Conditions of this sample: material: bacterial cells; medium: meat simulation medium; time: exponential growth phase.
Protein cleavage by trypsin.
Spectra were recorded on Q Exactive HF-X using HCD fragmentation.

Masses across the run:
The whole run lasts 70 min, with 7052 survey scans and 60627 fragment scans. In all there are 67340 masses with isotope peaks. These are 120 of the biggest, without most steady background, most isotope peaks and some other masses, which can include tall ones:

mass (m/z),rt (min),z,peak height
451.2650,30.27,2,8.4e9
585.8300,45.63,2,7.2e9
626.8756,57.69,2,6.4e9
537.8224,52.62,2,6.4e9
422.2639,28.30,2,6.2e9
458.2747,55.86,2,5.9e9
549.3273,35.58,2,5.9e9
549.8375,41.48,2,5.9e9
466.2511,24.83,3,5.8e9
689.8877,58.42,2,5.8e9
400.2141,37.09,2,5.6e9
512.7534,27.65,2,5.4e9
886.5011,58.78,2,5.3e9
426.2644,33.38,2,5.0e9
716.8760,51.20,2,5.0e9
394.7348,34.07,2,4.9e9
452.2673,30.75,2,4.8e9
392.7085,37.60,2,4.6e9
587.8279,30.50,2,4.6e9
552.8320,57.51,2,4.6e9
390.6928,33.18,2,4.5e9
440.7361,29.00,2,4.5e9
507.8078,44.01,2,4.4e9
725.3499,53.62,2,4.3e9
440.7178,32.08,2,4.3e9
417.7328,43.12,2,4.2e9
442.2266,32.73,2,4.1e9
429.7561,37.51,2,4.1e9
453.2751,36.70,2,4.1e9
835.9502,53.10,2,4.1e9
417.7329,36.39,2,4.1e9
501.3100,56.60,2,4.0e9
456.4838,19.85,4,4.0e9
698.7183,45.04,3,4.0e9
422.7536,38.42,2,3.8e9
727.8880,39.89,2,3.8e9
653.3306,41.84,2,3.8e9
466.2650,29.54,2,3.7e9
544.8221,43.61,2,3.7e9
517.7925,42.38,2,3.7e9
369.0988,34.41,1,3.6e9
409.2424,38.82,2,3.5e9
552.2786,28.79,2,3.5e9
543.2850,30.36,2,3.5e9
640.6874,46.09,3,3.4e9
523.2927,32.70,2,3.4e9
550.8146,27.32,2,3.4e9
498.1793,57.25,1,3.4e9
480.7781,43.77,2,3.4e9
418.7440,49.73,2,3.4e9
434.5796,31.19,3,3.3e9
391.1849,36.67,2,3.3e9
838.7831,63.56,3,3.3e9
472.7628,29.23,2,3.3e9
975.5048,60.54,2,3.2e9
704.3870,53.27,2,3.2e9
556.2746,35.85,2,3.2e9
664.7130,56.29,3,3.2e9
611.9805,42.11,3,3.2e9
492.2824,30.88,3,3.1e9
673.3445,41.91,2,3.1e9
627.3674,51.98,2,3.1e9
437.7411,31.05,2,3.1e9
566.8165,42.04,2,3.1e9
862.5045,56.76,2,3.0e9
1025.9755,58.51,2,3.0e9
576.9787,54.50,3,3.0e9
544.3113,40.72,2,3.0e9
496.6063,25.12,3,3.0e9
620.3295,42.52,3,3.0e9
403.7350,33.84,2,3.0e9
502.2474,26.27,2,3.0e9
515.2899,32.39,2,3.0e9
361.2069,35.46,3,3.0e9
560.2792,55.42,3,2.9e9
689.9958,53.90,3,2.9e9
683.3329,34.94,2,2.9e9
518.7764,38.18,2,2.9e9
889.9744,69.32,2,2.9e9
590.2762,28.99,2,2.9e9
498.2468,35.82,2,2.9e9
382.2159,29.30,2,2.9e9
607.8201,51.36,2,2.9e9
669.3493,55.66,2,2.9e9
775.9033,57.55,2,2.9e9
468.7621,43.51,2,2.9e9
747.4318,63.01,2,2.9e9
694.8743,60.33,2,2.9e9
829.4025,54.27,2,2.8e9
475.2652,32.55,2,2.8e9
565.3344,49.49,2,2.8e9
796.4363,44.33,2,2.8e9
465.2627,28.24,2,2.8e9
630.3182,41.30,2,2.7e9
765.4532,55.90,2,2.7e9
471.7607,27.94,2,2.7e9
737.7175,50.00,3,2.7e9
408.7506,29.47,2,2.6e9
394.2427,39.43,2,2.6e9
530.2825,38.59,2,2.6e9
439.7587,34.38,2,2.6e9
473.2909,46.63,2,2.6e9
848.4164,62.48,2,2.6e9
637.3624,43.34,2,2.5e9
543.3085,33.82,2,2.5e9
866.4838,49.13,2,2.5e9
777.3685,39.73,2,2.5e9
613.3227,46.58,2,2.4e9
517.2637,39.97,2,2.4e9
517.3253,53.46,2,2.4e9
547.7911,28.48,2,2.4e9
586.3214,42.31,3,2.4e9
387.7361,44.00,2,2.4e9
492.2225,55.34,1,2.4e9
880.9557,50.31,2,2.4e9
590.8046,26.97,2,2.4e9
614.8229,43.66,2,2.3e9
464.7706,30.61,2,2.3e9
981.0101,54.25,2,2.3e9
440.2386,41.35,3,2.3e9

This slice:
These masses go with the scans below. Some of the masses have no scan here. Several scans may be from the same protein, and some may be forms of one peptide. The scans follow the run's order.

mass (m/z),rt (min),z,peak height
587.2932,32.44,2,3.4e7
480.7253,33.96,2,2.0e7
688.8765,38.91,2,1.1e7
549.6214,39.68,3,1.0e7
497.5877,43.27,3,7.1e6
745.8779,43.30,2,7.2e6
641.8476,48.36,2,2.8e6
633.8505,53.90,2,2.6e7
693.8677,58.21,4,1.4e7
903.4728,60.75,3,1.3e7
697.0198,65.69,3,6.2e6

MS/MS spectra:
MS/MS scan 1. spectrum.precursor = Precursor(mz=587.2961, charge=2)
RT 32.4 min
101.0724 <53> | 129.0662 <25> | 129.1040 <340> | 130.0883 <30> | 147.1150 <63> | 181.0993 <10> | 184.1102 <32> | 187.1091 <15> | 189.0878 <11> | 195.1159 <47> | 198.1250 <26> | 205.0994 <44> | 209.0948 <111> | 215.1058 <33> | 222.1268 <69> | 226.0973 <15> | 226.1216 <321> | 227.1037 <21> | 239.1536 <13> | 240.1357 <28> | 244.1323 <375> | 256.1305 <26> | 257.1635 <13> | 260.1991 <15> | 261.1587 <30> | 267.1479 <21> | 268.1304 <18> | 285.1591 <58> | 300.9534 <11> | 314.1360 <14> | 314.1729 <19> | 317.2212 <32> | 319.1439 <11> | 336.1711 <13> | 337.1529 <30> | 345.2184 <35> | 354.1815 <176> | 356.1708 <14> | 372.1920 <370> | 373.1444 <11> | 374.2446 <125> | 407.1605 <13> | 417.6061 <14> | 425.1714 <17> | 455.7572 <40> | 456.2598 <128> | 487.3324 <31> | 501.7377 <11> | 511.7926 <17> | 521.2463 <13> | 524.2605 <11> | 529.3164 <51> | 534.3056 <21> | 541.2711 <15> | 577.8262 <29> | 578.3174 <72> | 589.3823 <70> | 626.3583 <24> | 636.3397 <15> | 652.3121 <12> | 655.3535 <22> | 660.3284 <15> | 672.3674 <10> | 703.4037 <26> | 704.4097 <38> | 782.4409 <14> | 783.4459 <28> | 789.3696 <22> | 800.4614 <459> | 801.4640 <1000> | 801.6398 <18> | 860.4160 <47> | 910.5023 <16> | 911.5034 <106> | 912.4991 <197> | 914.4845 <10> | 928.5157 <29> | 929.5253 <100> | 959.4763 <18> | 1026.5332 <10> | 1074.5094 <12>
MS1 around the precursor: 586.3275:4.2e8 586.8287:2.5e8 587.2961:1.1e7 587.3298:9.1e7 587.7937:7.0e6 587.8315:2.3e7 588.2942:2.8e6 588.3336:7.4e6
Best hit: VDVAEEADPTK 0.90
Assigned peaks:
| m/z | ion |
|---|---|
| 129.10 | y1-H2O |
| 147.12 | y1 |
| 860.42 | y8 |
| 345.22 | y3 |
| 215.11 | b2 |
| 130.09 | y1-NH3 |
| 789.37 | y7 |
| 314.17 | b3 |
| 959.48 | y9 |
| 187.11 | a2 |
| 660.33 | y6 |
| 1074.51 | y10 |
Apparently also in the isolation window: DKQPDTIGGLK, 2+, precursor 586.33. Ions: b2 244.13, y2 260.20, y3 317.22, b3 372.19, y4 374.24, y5 487.33, y7 703.40, y8 800.46, y9 928.52

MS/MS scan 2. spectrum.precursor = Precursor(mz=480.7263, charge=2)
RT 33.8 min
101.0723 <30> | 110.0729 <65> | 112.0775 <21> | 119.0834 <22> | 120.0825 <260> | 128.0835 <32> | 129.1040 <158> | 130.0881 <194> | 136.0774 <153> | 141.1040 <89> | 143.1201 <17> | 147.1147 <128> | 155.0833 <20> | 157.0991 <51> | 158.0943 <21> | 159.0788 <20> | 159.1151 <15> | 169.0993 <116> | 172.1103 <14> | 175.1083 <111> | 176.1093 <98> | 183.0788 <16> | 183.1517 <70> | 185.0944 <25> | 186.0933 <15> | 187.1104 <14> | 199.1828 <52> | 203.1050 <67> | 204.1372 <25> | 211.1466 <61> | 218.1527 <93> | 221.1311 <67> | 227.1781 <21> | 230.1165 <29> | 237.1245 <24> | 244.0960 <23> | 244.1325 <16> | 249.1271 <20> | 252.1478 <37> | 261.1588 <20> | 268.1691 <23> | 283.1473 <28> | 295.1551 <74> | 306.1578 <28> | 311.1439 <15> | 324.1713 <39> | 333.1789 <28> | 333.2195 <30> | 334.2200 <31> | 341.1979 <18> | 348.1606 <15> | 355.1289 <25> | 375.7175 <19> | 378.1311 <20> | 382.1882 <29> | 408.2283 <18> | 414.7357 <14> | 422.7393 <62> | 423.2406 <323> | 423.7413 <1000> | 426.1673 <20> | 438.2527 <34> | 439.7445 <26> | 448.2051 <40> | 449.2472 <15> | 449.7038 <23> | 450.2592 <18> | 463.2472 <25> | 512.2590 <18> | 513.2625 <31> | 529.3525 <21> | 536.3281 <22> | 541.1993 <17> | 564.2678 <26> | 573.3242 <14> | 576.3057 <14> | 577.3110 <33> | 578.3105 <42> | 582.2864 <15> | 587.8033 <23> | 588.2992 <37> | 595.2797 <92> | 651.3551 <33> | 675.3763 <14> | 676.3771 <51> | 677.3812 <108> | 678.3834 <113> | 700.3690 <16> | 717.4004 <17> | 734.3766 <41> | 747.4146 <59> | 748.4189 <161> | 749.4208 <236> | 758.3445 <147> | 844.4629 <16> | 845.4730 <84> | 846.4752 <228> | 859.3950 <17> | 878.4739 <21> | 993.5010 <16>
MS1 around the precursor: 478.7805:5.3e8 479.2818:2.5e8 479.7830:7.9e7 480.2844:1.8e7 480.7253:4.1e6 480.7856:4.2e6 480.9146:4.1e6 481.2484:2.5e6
Best hit: TTYFDDAK 0.99
Assigned peaks:
| m/z | ion |
|---|---|
| 120.08 | Imm-F |
| 130.09 | y1-NH3 |
| 129.10 | y1-H2O |
| 136.08 | Imm-Y |
| 758.34 | y6 |
| 147.11 | y1 |
| 175.11 | a2 |
| 218.15 | y2 |
| 595.28 | y5 |
| 203.11 | b2 |
| 448.21 | y4 |
| 333.18 | y3 |
| 185.09 | b2-H2O |
| 378.13 | internal FDD |
| 859.40 | y7 |
| 541.20 | internal YFDD |
| 348.16 | b3-H2O |

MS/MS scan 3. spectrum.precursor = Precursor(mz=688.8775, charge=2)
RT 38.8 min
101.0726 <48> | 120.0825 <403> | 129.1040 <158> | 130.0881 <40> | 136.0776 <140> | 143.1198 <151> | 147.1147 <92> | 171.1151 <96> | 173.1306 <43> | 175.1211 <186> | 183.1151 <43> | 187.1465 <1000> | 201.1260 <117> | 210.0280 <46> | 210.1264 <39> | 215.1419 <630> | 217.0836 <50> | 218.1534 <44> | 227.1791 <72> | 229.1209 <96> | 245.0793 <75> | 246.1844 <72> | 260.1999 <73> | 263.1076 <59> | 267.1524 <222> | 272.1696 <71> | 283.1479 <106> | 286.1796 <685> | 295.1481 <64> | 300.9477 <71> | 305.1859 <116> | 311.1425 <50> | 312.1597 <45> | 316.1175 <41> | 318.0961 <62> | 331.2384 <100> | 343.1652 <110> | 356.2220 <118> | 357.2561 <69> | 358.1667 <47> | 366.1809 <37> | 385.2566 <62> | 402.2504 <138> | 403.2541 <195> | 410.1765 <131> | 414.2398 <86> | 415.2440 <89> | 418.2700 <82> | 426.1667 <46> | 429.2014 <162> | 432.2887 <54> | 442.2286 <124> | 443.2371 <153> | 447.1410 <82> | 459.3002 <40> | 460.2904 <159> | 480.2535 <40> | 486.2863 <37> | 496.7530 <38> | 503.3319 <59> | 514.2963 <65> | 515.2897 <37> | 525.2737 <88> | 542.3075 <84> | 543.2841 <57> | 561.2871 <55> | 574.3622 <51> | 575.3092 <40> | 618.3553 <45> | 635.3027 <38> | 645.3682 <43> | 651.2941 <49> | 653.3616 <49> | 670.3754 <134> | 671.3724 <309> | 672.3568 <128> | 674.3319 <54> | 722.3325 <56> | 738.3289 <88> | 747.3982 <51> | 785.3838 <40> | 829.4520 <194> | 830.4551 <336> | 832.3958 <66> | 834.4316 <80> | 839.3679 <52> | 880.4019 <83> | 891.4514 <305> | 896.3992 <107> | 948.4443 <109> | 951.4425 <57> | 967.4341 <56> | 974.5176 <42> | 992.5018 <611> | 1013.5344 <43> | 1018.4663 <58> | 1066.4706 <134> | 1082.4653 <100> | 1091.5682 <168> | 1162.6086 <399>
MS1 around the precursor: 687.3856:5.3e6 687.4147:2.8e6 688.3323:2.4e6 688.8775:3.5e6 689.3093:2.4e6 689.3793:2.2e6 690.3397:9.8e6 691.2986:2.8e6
Best hit: TIAVTGSEDATLAK 0.99
Assigned peaks:
| m/z | ion |
|---|---|
| 187.15 | a2 |
| 286.18 | b3 |
| 215.14 | b2 |
| 992.50 | y10 |
| 1162.61 | y12 |
| 891.45 | y9 |
| 1091.57 | y11 |
| 129.10 | y1-H2O |
| 201.13 | y2-NH3 |
| 331.24 | y3 |
| 147.11 | y1 |
| 834.43 | y8 |
| 432.29 | y4 |
| 747.40 | y7 |
| 618.36 | y6 |
| 218.15 | y2 |
| 316.12 | internal EDA |
| 130.09 | y1-NH3 |
| 496.75 | y10++ |
Apparently also in the isolation window: FFDAGTSGGM[Oxidation]SGAR, 2+, precursor 688.81. Ions: y1 175.12, b2 295.15, b3 410.18, y7 651.29, y8 738.33, y10 896.40, y11 967.43, y12 1082.47

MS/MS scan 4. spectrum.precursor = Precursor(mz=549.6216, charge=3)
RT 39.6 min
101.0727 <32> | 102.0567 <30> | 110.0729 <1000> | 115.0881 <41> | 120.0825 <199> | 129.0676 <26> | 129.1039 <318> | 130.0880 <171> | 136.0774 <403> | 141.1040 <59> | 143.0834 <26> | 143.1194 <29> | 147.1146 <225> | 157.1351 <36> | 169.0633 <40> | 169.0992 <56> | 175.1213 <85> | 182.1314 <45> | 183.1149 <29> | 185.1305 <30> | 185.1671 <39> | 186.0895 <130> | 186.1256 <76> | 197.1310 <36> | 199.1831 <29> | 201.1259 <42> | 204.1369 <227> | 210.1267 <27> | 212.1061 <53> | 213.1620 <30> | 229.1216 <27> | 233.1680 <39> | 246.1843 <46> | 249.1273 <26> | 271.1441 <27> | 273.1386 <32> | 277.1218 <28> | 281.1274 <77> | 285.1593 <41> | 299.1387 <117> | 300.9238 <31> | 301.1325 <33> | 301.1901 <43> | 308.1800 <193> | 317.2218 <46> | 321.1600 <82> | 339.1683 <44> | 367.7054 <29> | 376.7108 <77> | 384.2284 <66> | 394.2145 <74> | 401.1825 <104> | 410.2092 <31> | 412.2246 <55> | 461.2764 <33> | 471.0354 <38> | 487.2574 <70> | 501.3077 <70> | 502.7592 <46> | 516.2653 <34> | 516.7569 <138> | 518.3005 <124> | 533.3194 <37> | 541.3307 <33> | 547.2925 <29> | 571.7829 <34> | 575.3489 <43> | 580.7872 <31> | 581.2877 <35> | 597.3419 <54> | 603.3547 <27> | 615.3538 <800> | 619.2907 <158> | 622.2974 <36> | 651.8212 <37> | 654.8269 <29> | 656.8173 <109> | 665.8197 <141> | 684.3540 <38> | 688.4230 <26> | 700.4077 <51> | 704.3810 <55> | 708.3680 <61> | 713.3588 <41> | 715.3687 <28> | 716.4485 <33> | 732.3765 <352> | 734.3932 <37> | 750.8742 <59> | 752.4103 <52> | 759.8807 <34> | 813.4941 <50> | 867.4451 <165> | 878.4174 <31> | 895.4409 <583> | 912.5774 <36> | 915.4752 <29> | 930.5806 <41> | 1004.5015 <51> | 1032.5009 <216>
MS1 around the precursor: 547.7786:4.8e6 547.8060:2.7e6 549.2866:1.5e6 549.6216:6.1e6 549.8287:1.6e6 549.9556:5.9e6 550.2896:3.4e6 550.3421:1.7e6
Best hit: REDFALYHPGGSIGK 0.99
Assigned peaks:
| m/z | ion |
|---|---|
| 110.07 | Imm-H |
| 615.35 | y7 |
| 895.44 | b7 |
| 136.08 | Imm-Y |
| 732.38 | b6 |
| 129.10 | y1-H2O |
| 204.14 | y2 |
| 147.11 | y1 |
| 1032.50 | b8 |
| 120.08 | Imm-F |
| 308.18 | y7++ |
| 130.09 | y1-NH3 |
| 867.45 | a7 |
| 619.29 | b5 |
| 665.82 | b12++ |
| 516.76 | b8++ |
| 518.30 | y6 |
| 299.14 | internal PGGS |
| 656.82 | b12-H2O++ |
| 401.18 | b3 |
| 376.71 | y8++ |
| 186.13 | y2-H2O |
| 750.87 | b14++ |
| 412.22 | internal PGGSI |
| 704.38 | a6 |
| 597.34 | y7-H2O |
| 212.11 | internal PGG |
| 752.41 | y8 |
| 1004.50 | a8 |
| 317.22 | y3 |
| 201.13 | internal SI |
| 713.36 | b13-H2O++ |
| 622.30 | b11++ |
| 157.14 | internal AL-CO |
| 461.28 | y5 |
| 301.13 | internal YH |
| 273.14 | internal YH-CO |
| 878.42 | b7-NH3 |
| 185.13 | internal AL |
| 102.06 | Imm-E |
| 915.48 | y9 |
| 183.11 | internal SI-H2O |
| 367.71 | y8-H2O++ |

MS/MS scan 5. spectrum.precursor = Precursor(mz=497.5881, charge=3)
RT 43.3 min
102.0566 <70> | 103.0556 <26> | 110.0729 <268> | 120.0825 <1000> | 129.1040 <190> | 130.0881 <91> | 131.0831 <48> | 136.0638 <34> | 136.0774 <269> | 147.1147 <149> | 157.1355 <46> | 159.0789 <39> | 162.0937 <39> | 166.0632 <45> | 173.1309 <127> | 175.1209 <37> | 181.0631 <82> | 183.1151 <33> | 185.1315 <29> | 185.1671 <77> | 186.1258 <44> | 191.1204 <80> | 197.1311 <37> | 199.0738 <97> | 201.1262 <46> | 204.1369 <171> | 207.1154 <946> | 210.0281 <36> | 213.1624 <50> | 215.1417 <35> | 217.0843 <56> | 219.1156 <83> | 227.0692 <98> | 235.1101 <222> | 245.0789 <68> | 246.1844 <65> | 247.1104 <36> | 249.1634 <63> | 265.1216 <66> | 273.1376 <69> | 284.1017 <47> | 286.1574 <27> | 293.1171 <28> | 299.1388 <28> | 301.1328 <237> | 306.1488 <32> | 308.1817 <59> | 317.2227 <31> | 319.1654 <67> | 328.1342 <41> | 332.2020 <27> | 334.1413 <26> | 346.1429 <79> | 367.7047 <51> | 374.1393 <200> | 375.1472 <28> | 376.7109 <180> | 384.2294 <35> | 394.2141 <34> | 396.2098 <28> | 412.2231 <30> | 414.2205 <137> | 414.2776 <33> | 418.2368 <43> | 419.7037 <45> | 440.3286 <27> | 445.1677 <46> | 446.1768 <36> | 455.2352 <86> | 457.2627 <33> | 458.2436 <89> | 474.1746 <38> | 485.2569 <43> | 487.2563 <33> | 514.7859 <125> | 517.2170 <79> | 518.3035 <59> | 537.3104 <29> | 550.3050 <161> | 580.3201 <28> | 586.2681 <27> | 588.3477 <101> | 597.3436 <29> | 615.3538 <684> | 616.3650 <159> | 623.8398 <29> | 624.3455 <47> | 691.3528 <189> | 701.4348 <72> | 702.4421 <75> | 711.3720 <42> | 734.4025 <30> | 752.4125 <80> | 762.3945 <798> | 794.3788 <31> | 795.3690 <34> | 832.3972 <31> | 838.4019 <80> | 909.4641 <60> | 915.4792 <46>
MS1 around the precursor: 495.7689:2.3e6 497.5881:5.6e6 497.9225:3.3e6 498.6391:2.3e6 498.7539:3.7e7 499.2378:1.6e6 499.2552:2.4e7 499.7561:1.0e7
Relative to scan 4, this peptide measures about 156.10 Da lighter. Recurring here: scan 4's y2, y3, y6, y7, y7++, y8, y8++ and y9. Moved by the same mass: that scan's b3 to 245.08 (b2 here).
Best hit: EDFALYHPGGSIGK 0.99
Assigned peaks:
| m/z | ion |
|---|---|
| 120.08 | Imm-F |
| 615.35 | y7 |
| 136.08 | Imm-Y |
| 110.07 | Imm-H |
| 301.13 | internal YH |
| 374.14 | b3-H2O |
| 129.10 | y1-H2O |
| 376.71 | y8++ |
| 204.14 | y2 |
| 550.31 | y11++ |
| 147.11 | y1 |
| 414.22 | internal LYH |
| 173.13 | internal SI-CO |
| 514.79 | y10++ |
| 227.07 | b2-H2O |
| 130.09 | y1-NH3 |
| 458.24 | y9++ |
| 219.12 | internal FA |
| 191.12 | internal FA-CO |
| 752.41 | y8 |
| 102.06 | a1 |
| 273.14 | internal YH-CO |
| 245.08 | b2 |
| 518.30 | y6 |
| 308.18 | y7++ |
| 217.08 | a2 |
| 367.70 | y8-H2O++ |
| 201.13 | internal SI |
| 915.48 | y9 |
| 157.14 | internal AL-CO |
| 186.13 | y2-H2O |
| 485.26 | internal ALYH |
| 183.12 | internal SI-H2O |
| 317.22 | y3 |
| 734.40 | y8-H2O |
| 412.22 | internal PGGSI |
| 185.13 | internal AL |
| 597.34 | y7-H2O |
| 623.84 | y12++ |
| 299.14 | internal PGGS |
| 332.20 | internal FAL |
| 334.14 | internal DFA |

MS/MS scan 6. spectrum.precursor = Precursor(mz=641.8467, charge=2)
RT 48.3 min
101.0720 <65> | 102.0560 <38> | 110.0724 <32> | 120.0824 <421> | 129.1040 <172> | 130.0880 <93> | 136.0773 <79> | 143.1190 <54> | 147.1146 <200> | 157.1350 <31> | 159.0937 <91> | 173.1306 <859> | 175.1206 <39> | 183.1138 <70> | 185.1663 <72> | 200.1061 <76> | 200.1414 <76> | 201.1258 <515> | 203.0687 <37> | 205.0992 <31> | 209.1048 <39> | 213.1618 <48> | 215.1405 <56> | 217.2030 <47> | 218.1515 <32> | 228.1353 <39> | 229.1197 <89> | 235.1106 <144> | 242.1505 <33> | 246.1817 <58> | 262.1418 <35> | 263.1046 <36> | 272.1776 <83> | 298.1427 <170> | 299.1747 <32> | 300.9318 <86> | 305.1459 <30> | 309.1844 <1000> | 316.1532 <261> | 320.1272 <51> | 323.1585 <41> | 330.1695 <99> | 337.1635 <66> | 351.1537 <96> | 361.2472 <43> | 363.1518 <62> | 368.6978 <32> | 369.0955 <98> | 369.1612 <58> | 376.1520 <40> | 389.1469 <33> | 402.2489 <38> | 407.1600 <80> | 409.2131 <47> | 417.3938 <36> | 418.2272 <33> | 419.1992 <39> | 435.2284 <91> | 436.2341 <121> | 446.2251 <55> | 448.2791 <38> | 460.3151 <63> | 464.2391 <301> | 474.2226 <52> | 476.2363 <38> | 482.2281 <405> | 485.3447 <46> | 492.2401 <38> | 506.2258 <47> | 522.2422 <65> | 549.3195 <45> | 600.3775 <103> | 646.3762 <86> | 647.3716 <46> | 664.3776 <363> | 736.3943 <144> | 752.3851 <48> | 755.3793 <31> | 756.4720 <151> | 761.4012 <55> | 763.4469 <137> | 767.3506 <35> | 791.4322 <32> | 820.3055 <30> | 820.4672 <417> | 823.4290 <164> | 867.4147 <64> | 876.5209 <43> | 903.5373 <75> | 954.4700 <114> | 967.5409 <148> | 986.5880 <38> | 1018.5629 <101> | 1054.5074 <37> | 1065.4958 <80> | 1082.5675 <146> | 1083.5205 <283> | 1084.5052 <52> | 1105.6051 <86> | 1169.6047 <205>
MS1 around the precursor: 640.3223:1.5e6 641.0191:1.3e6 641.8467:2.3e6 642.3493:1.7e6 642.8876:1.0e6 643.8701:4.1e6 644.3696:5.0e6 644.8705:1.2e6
Best hit: ISDFGVGM[Oxidation]TLVK 0.99
Assigned peaks:
| m/z | ion |
|---|---|
| 173.13 | a2 |
| 201.13 | b2 |
| 120.08 | Imm-F |
| 820.47 | y8 |
| 664.38 | y6 |
| 316.15 | b3 |
| 1169.60 | y11 |
| 147.11 | y1 |
| 129.10 | y1-H2O |
| 298.14 | b3-H2O |
| 756.47 | y8-CH4SO |
| 967.54 | y9 |
| 1082.57 | y10 |
| 763.45 | y7 |
| 600.38 | y6-CH4SO |
| 1018.56 | y10-CH4SO |
| 130.09 | y1-NH3 |
| 1105.61 | y11-CH4SO |
| 407.16 | internal SDFG |
| 903.54 | y9-CH4SO |
| 183.11 | b2-H2O |
| 460.32 | y4 |
| 246.18 | y2 |
| 320.13 | internal DFG |
| 419.20 | internal DFGV |

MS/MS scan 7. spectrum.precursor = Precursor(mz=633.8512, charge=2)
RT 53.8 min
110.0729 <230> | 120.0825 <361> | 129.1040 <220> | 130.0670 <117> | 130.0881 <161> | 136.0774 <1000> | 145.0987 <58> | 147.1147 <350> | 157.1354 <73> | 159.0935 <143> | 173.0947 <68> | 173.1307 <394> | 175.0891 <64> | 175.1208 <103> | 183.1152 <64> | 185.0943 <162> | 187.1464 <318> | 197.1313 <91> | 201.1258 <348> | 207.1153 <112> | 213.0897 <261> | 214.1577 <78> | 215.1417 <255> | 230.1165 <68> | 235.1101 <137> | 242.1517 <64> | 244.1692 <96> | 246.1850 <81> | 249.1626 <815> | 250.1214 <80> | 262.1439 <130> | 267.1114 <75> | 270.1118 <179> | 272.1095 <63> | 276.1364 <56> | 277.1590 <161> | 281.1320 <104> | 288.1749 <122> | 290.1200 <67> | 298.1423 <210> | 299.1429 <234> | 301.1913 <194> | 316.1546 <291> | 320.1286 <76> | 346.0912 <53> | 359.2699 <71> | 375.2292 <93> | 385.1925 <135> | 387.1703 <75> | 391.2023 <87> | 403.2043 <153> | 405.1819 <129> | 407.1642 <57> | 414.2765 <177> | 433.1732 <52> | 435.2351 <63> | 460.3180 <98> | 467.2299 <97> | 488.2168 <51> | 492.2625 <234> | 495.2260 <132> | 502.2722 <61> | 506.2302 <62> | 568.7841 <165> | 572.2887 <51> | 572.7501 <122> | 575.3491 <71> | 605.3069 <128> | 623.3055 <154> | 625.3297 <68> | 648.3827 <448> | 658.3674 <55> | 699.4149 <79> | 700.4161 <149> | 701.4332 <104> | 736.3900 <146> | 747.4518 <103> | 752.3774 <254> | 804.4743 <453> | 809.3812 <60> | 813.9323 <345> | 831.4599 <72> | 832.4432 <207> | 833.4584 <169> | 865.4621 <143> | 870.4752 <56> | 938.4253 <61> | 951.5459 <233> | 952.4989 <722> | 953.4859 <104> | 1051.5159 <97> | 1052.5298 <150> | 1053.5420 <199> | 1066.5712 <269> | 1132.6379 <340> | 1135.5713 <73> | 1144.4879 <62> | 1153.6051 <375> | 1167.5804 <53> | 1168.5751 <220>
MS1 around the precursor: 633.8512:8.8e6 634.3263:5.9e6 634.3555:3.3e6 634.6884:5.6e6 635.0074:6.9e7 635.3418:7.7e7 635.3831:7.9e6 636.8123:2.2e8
Relative to scan 6, this peptide measures about 15.99 Da lighter. The peaks in common include scan 6's b2, b3, y1, y2 and y4. Moved by the same mass: that scan's y6 to 648.38, y7 to 747.45, y8 to 804.47, y9 to 951.55, y10 to 1066.57.
Best hit: ISDFGVGMTLVK 0.99
Assigned peaks:
| m/z | ion |
|---|---|
| 804.47 | y8 |
| 648.38 | y6 |
| 173.13 | a2 |
| 1153.61 | y11 |
| 120.08 | Imm-F |
| 147.11 | y1 |
| 201.13 | b2 |
| 316.15 | b3 |
| 1066.57 | y10 |
| 951.55 | y9 |
| 129.10 | y1-H2O |
| 298.14 | b3-H2O |
| 130.09 | y1-NH3 |
| 403.20 | internal GMTL |
| 747.45 | y7 |
| 460.32 | y4 |
| 246.19 | y2 |
| 320.13 | internal DFG |
| 359.27 | y3 |
| 625.33 | precursor-NH3++ |
| 290.12 | internal GMT |
| 183.12 | b2-H2O |
| 272.11 | internal GMT-H2O |
| 407.16 | internal SDFG |

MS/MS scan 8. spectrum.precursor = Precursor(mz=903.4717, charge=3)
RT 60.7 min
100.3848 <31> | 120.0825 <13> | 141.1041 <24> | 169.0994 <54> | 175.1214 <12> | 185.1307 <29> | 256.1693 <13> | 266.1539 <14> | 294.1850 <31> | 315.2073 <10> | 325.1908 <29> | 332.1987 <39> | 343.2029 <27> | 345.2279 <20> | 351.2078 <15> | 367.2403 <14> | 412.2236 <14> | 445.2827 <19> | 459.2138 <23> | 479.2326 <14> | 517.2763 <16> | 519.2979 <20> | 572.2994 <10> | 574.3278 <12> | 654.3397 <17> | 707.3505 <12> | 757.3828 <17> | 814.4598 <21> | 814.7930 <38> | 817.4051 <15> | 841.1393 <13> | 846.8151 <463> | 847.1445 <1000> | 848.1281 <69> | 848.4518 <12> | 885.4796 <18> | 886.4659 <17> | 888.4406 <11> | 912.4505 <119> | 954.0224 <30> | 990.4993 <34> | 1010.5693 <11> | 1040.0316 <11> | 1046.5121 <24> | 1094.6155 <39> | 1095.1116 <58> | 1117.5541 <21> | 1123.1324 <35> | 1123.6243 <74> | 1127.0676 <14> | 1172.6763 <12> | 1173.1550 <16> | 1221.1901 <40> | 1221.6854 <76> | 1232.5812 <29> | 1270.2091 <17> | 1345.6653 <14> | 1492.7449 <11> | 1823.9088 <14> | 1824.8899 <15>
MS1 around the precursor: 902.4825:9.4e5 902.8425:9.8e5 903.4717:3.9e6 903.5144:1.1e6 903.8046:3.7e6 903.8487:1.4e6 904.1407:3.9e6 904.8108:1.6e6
Best hit: IAASLSSVGVPSFFIDAGTAYHGDLGR 0.99
Assigned peaks:
| m/z | ion |
|---|---|
| 912.45 | y17++ |
| 990.50 | y19++ |
| 1232.58 | y12 |
| 185.13 | b2 |
| 325.19 | b4-H2O |
| 343.20 | b4 |
| 1046.51 | y10 |
| 1117.55 | y11 |
| 345.23 | y3 |
| 654.34 | y6 |
| 517.28 | y5 |
| 817.41 | y7 |
| 1127.07 | y22++ |
| 1823.91 | y17 |
| 1345.67 | y13 |
| 120.08 | Imm-F |
| 256.17 | b3 |
| 175.12 | y1 |
| 1492.74 | y14 |
| 888.44 | y8 |
| 1040.03 | y20++ |
| 315.21 | a4 |

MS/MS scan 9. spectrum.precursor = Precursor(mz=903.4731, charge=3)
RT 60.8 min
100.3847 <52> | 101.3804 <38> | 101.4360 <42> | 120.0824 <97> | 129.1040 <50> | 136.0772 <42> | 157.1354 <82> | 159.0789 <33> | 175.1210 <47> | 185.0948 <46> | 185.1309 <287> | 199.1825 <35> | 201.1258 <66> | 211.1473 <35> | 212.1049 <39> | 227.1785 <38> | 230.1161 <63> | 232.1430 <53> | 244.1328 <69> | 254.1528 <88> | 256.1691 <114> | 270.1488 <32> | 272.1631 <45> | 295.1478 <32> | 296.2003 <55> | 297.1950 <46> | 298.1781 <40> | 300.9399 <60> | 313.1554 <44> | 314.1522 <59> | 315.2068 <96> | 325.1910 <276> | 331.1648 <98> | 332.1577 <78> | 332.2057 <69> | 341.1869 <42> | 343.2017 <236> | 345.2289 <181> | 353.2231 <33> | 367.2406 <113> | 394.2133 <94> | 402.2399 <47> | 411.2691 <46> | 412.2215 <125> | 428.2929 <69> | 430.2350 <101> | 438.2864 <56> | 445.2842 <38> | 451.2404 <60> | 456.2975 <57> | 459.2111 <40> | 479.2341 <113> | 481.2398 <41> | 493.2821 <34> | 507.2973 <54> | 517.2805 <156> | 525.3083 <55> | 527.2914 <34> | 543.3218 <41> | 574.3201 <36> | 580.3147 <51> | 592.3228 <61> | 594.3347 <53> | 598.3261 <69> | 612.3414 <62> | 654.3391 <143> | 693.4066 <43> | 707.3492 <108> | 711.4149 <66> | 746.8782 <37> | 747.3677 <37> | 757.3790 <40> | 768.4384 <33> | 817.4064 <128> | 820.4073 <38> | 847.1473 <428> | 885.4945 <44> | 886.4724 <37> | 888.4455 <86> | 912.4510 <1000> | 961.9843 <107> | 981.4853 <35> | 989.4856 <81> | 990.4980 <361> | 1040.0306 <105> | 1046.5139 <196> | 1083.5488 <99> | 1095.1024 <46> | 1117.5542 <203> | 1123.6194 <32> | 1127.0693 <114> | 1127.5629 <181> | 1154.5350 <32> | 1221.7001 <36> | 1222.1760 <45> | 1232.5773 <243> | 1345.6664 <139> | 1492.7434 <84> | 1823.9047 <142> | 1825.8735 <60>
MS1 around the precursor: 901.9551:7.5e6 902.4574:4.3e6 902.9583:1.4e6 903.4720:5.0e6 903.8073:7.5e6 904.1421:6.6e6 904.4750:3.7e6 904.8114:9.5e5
The same precursor as scan 8 and at about the same time. Recurring here: scan 8's y12, y13, y14, y17, y17++, y19++, y20++ and y22++.
Best hit: IAASLSSVGVPSFFIDAGTAYHGDLGR 0.99
Assigned peaks:
| m/z | ion |
|---|---|
| 912.45 | y17++ |
| 990.50 | y19++ |
| 185.13 | b2 |
| 325.19 | b4-H2O |
| 1232.58 | y12 |
| 343.20 | b4 |
| 1117.55 | y11 |
| 1046.51 | y10 |
| 1127.56 | y22++ isotope |
| 345.23 | y3 |
| 517.28 | y5 |
| 654.34 | y6 |
| 1823.90 | y17 |
| 1345.67 | y13 |
| 817.41 | y7 |
| 1127.07 | y22++ |
| 256.17 | b3 |
| 479.23 | internal PSFF |
| 707.35 | internal PSFFID |
| 961.98 | y18++ |
| 1040.03 | y20++ |
| 1083.55 | y21++ |
| 331.16 | internal SSVG |
| 120.08 | Imm-F |
| 315.21 | a4 |
| 254.15 | internal GVP |
| 888.45 | y8 |
| 1492.74 | y14 |
| 157.14 | a2 |
| 989.49 | y9 |
| 244.13 | internal SVG |
| 711.41 | b8-H2O |
| 201.13 | internal SL |
| 230.12 | internal AAS |
| 612.34 | b7-H2O |
| 592.32 | internal PSFFI |
| 525.31 | b6-H2O |
| 232.14 | y2 |
| 175.12 | y1 |
| 185.09 | internal PS |
| 272.16 | internal ASL |
| 136.08 | Imm-Y |
| 341.19 | internal GVPS |
| 543.32 | b6 |
| 212.10 | internal AAS-H2O |
| 820.41 | y15++ |
| 746.88 | y14++ |
| 981.49 | y19-H2O++ |
| 159.08 | internal AS |
| 353.22 | internal VGVP |
| 768.44 | b9-H2O |
| 295.15 | internal FF |

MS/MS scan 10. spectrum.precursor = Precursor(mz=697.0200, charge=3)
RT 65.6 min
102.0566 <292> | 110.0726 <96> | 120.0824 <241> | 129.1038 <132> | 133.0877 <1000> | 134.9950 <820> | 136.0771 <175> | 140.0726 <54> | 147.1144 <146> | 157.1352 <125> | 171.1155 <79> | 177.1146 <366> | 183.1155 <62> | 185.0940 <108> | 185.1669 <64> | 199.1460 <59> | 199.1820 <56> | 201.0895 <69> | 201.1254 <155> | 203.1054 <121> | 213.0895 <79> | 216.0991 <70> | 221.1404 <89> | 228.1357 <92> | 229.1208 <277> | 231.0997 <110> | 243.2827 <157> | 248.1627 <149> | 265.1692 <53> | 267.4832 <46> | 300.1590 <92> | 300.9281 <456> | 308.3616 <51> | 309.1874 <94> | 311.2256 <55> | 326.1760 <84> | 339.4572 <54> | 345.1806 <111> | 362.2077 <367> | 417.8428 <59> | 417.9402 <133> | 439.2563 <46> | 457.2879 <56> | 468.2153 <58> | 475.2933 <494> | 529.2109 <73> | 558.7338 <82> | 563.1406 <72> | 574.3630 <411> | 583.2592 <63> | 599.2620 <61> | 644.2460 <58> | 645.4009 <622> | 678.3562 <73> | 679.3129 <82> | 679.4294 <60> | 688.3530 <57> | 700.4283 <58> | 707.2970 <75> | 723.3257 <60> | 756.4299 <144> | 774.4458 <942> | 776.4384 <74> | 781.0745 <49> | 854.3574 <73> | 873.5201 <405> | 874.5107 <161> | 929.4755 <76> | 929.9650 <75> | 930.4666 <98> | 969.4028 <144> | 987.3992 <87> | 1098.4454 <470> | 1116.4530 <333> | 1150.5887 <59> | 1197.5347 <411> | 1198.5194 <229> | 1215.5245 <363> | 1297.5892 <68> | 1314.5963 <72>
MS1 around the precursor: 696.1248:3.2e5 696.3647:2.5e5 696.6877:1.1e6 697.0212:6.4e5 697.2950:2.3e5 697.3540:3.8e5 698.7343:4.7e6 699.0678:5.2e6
Best hit: ETLDEHFDEVVEAVLNTK isolated at M+1 0.99
Assigned peaks:
| m/z | ion |
|---|---|
| 774.45 | y7 |
| 645.40 | y6 |
| 475.29 | y4 |
| 1098.45 | b9-H2O |
| 574.36 | y5 |
| 873.52 | y8 |
| 362.21 | y3 |
| 1215.52 | b10 |
| 1116.45 | b9 |
| 102.06 | a1 |
| 229.12 | internal LD |
| 120.08 | Imm-F |
| 201.13 | internal LD-CO |
| 248.16 | y2 |
| 147.11 | y1 |
| 969.40 | b8-H2O |
| 756.43 | y7-H2O |
| 129.10 | y1-H2O |
| 203.11 | a2 |
| 345.18 | y3-NH3 |
| 231.10 | b2 |
| 110.07 | Imm-H |
| 300.16 | internal VEA |
| 228.14 | internal LN |
| 326.18 | b3-H2O |
| 558.73 | b9++ |
| 171.12 | internal AV |
| 213.09 | b2-H2O |
| 929.48 | y16++ |
| 529.21 | internal DEHF |
| 1314.60 | b11 |
| 216.10 | internal NT |
| 201.09 | internal EA |
| 599.26 | b10-H2O++ |
| 199.15 | internal VV |
| 457.29 | y4-H2O |

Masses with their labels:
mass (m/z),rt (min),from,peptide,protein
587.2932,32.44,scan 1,VDVAEEADPTK,KpsF/GutQ family sugar-phosphate isomerase (A0AB35G057)
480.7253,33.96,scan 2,TTYFDDAK,KpsF/GutQ family sugar-phosphate isomerase (A0AB35G057)
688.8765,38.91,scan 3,TIAVTGSEDATLAK,KpsF/GutQ family sugar-phosphate isomerase (A0AB35G057)
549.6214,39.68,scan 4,REDFALYHPGGSIGK,KpsF/GutQ family sugar-phosphate isomerase (A0AB35G057)
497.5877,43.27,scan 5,EDFALYHPGGSIGK,KpsF/GutQ family sugar-phosphate isomerase (A0AB35G057)
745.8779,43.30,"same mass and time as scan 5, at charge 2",EDFALYHPGGSIGK,KpsF/GutQ family sugar-phosphate isomerase (A0AB35G057)
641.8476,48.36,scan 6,ISDFGVGM[Oxidation]TLVK,KpsF/GutQ family sugar-phosphate isomerase (A0AB35G057)
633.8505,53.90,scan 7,ISDFGVGMTLVK,KpsF/GutQ family sugar-phosphate isomerase (A0AB35G057)
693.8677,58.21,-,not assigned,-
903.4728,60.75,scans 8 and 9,IAASLSSVGVPSFFIDAGTAYHGDLGR,KpsF/GutQ family sugar-phosphate isomerase (A0AB35G057)
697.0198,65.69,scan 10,ETLDEHFDEVVEAVLNTK isolated at M+1,KpsF/GutQ family sugar-phosphate isomerase (A0AB35G057)

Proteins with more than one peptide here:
- Scans 1, 2, 3, 4, 5, 6, 7, 8, 9 and 10: 8 peptides of KpsF/GutQ family sugar-phosphate isomerase (KII88_06150, A0AB35G057). These scans cover residues 2-9, 24-41, 59-85, 121-134, 142-152, 181-195 and 225-236 of its 318 residues.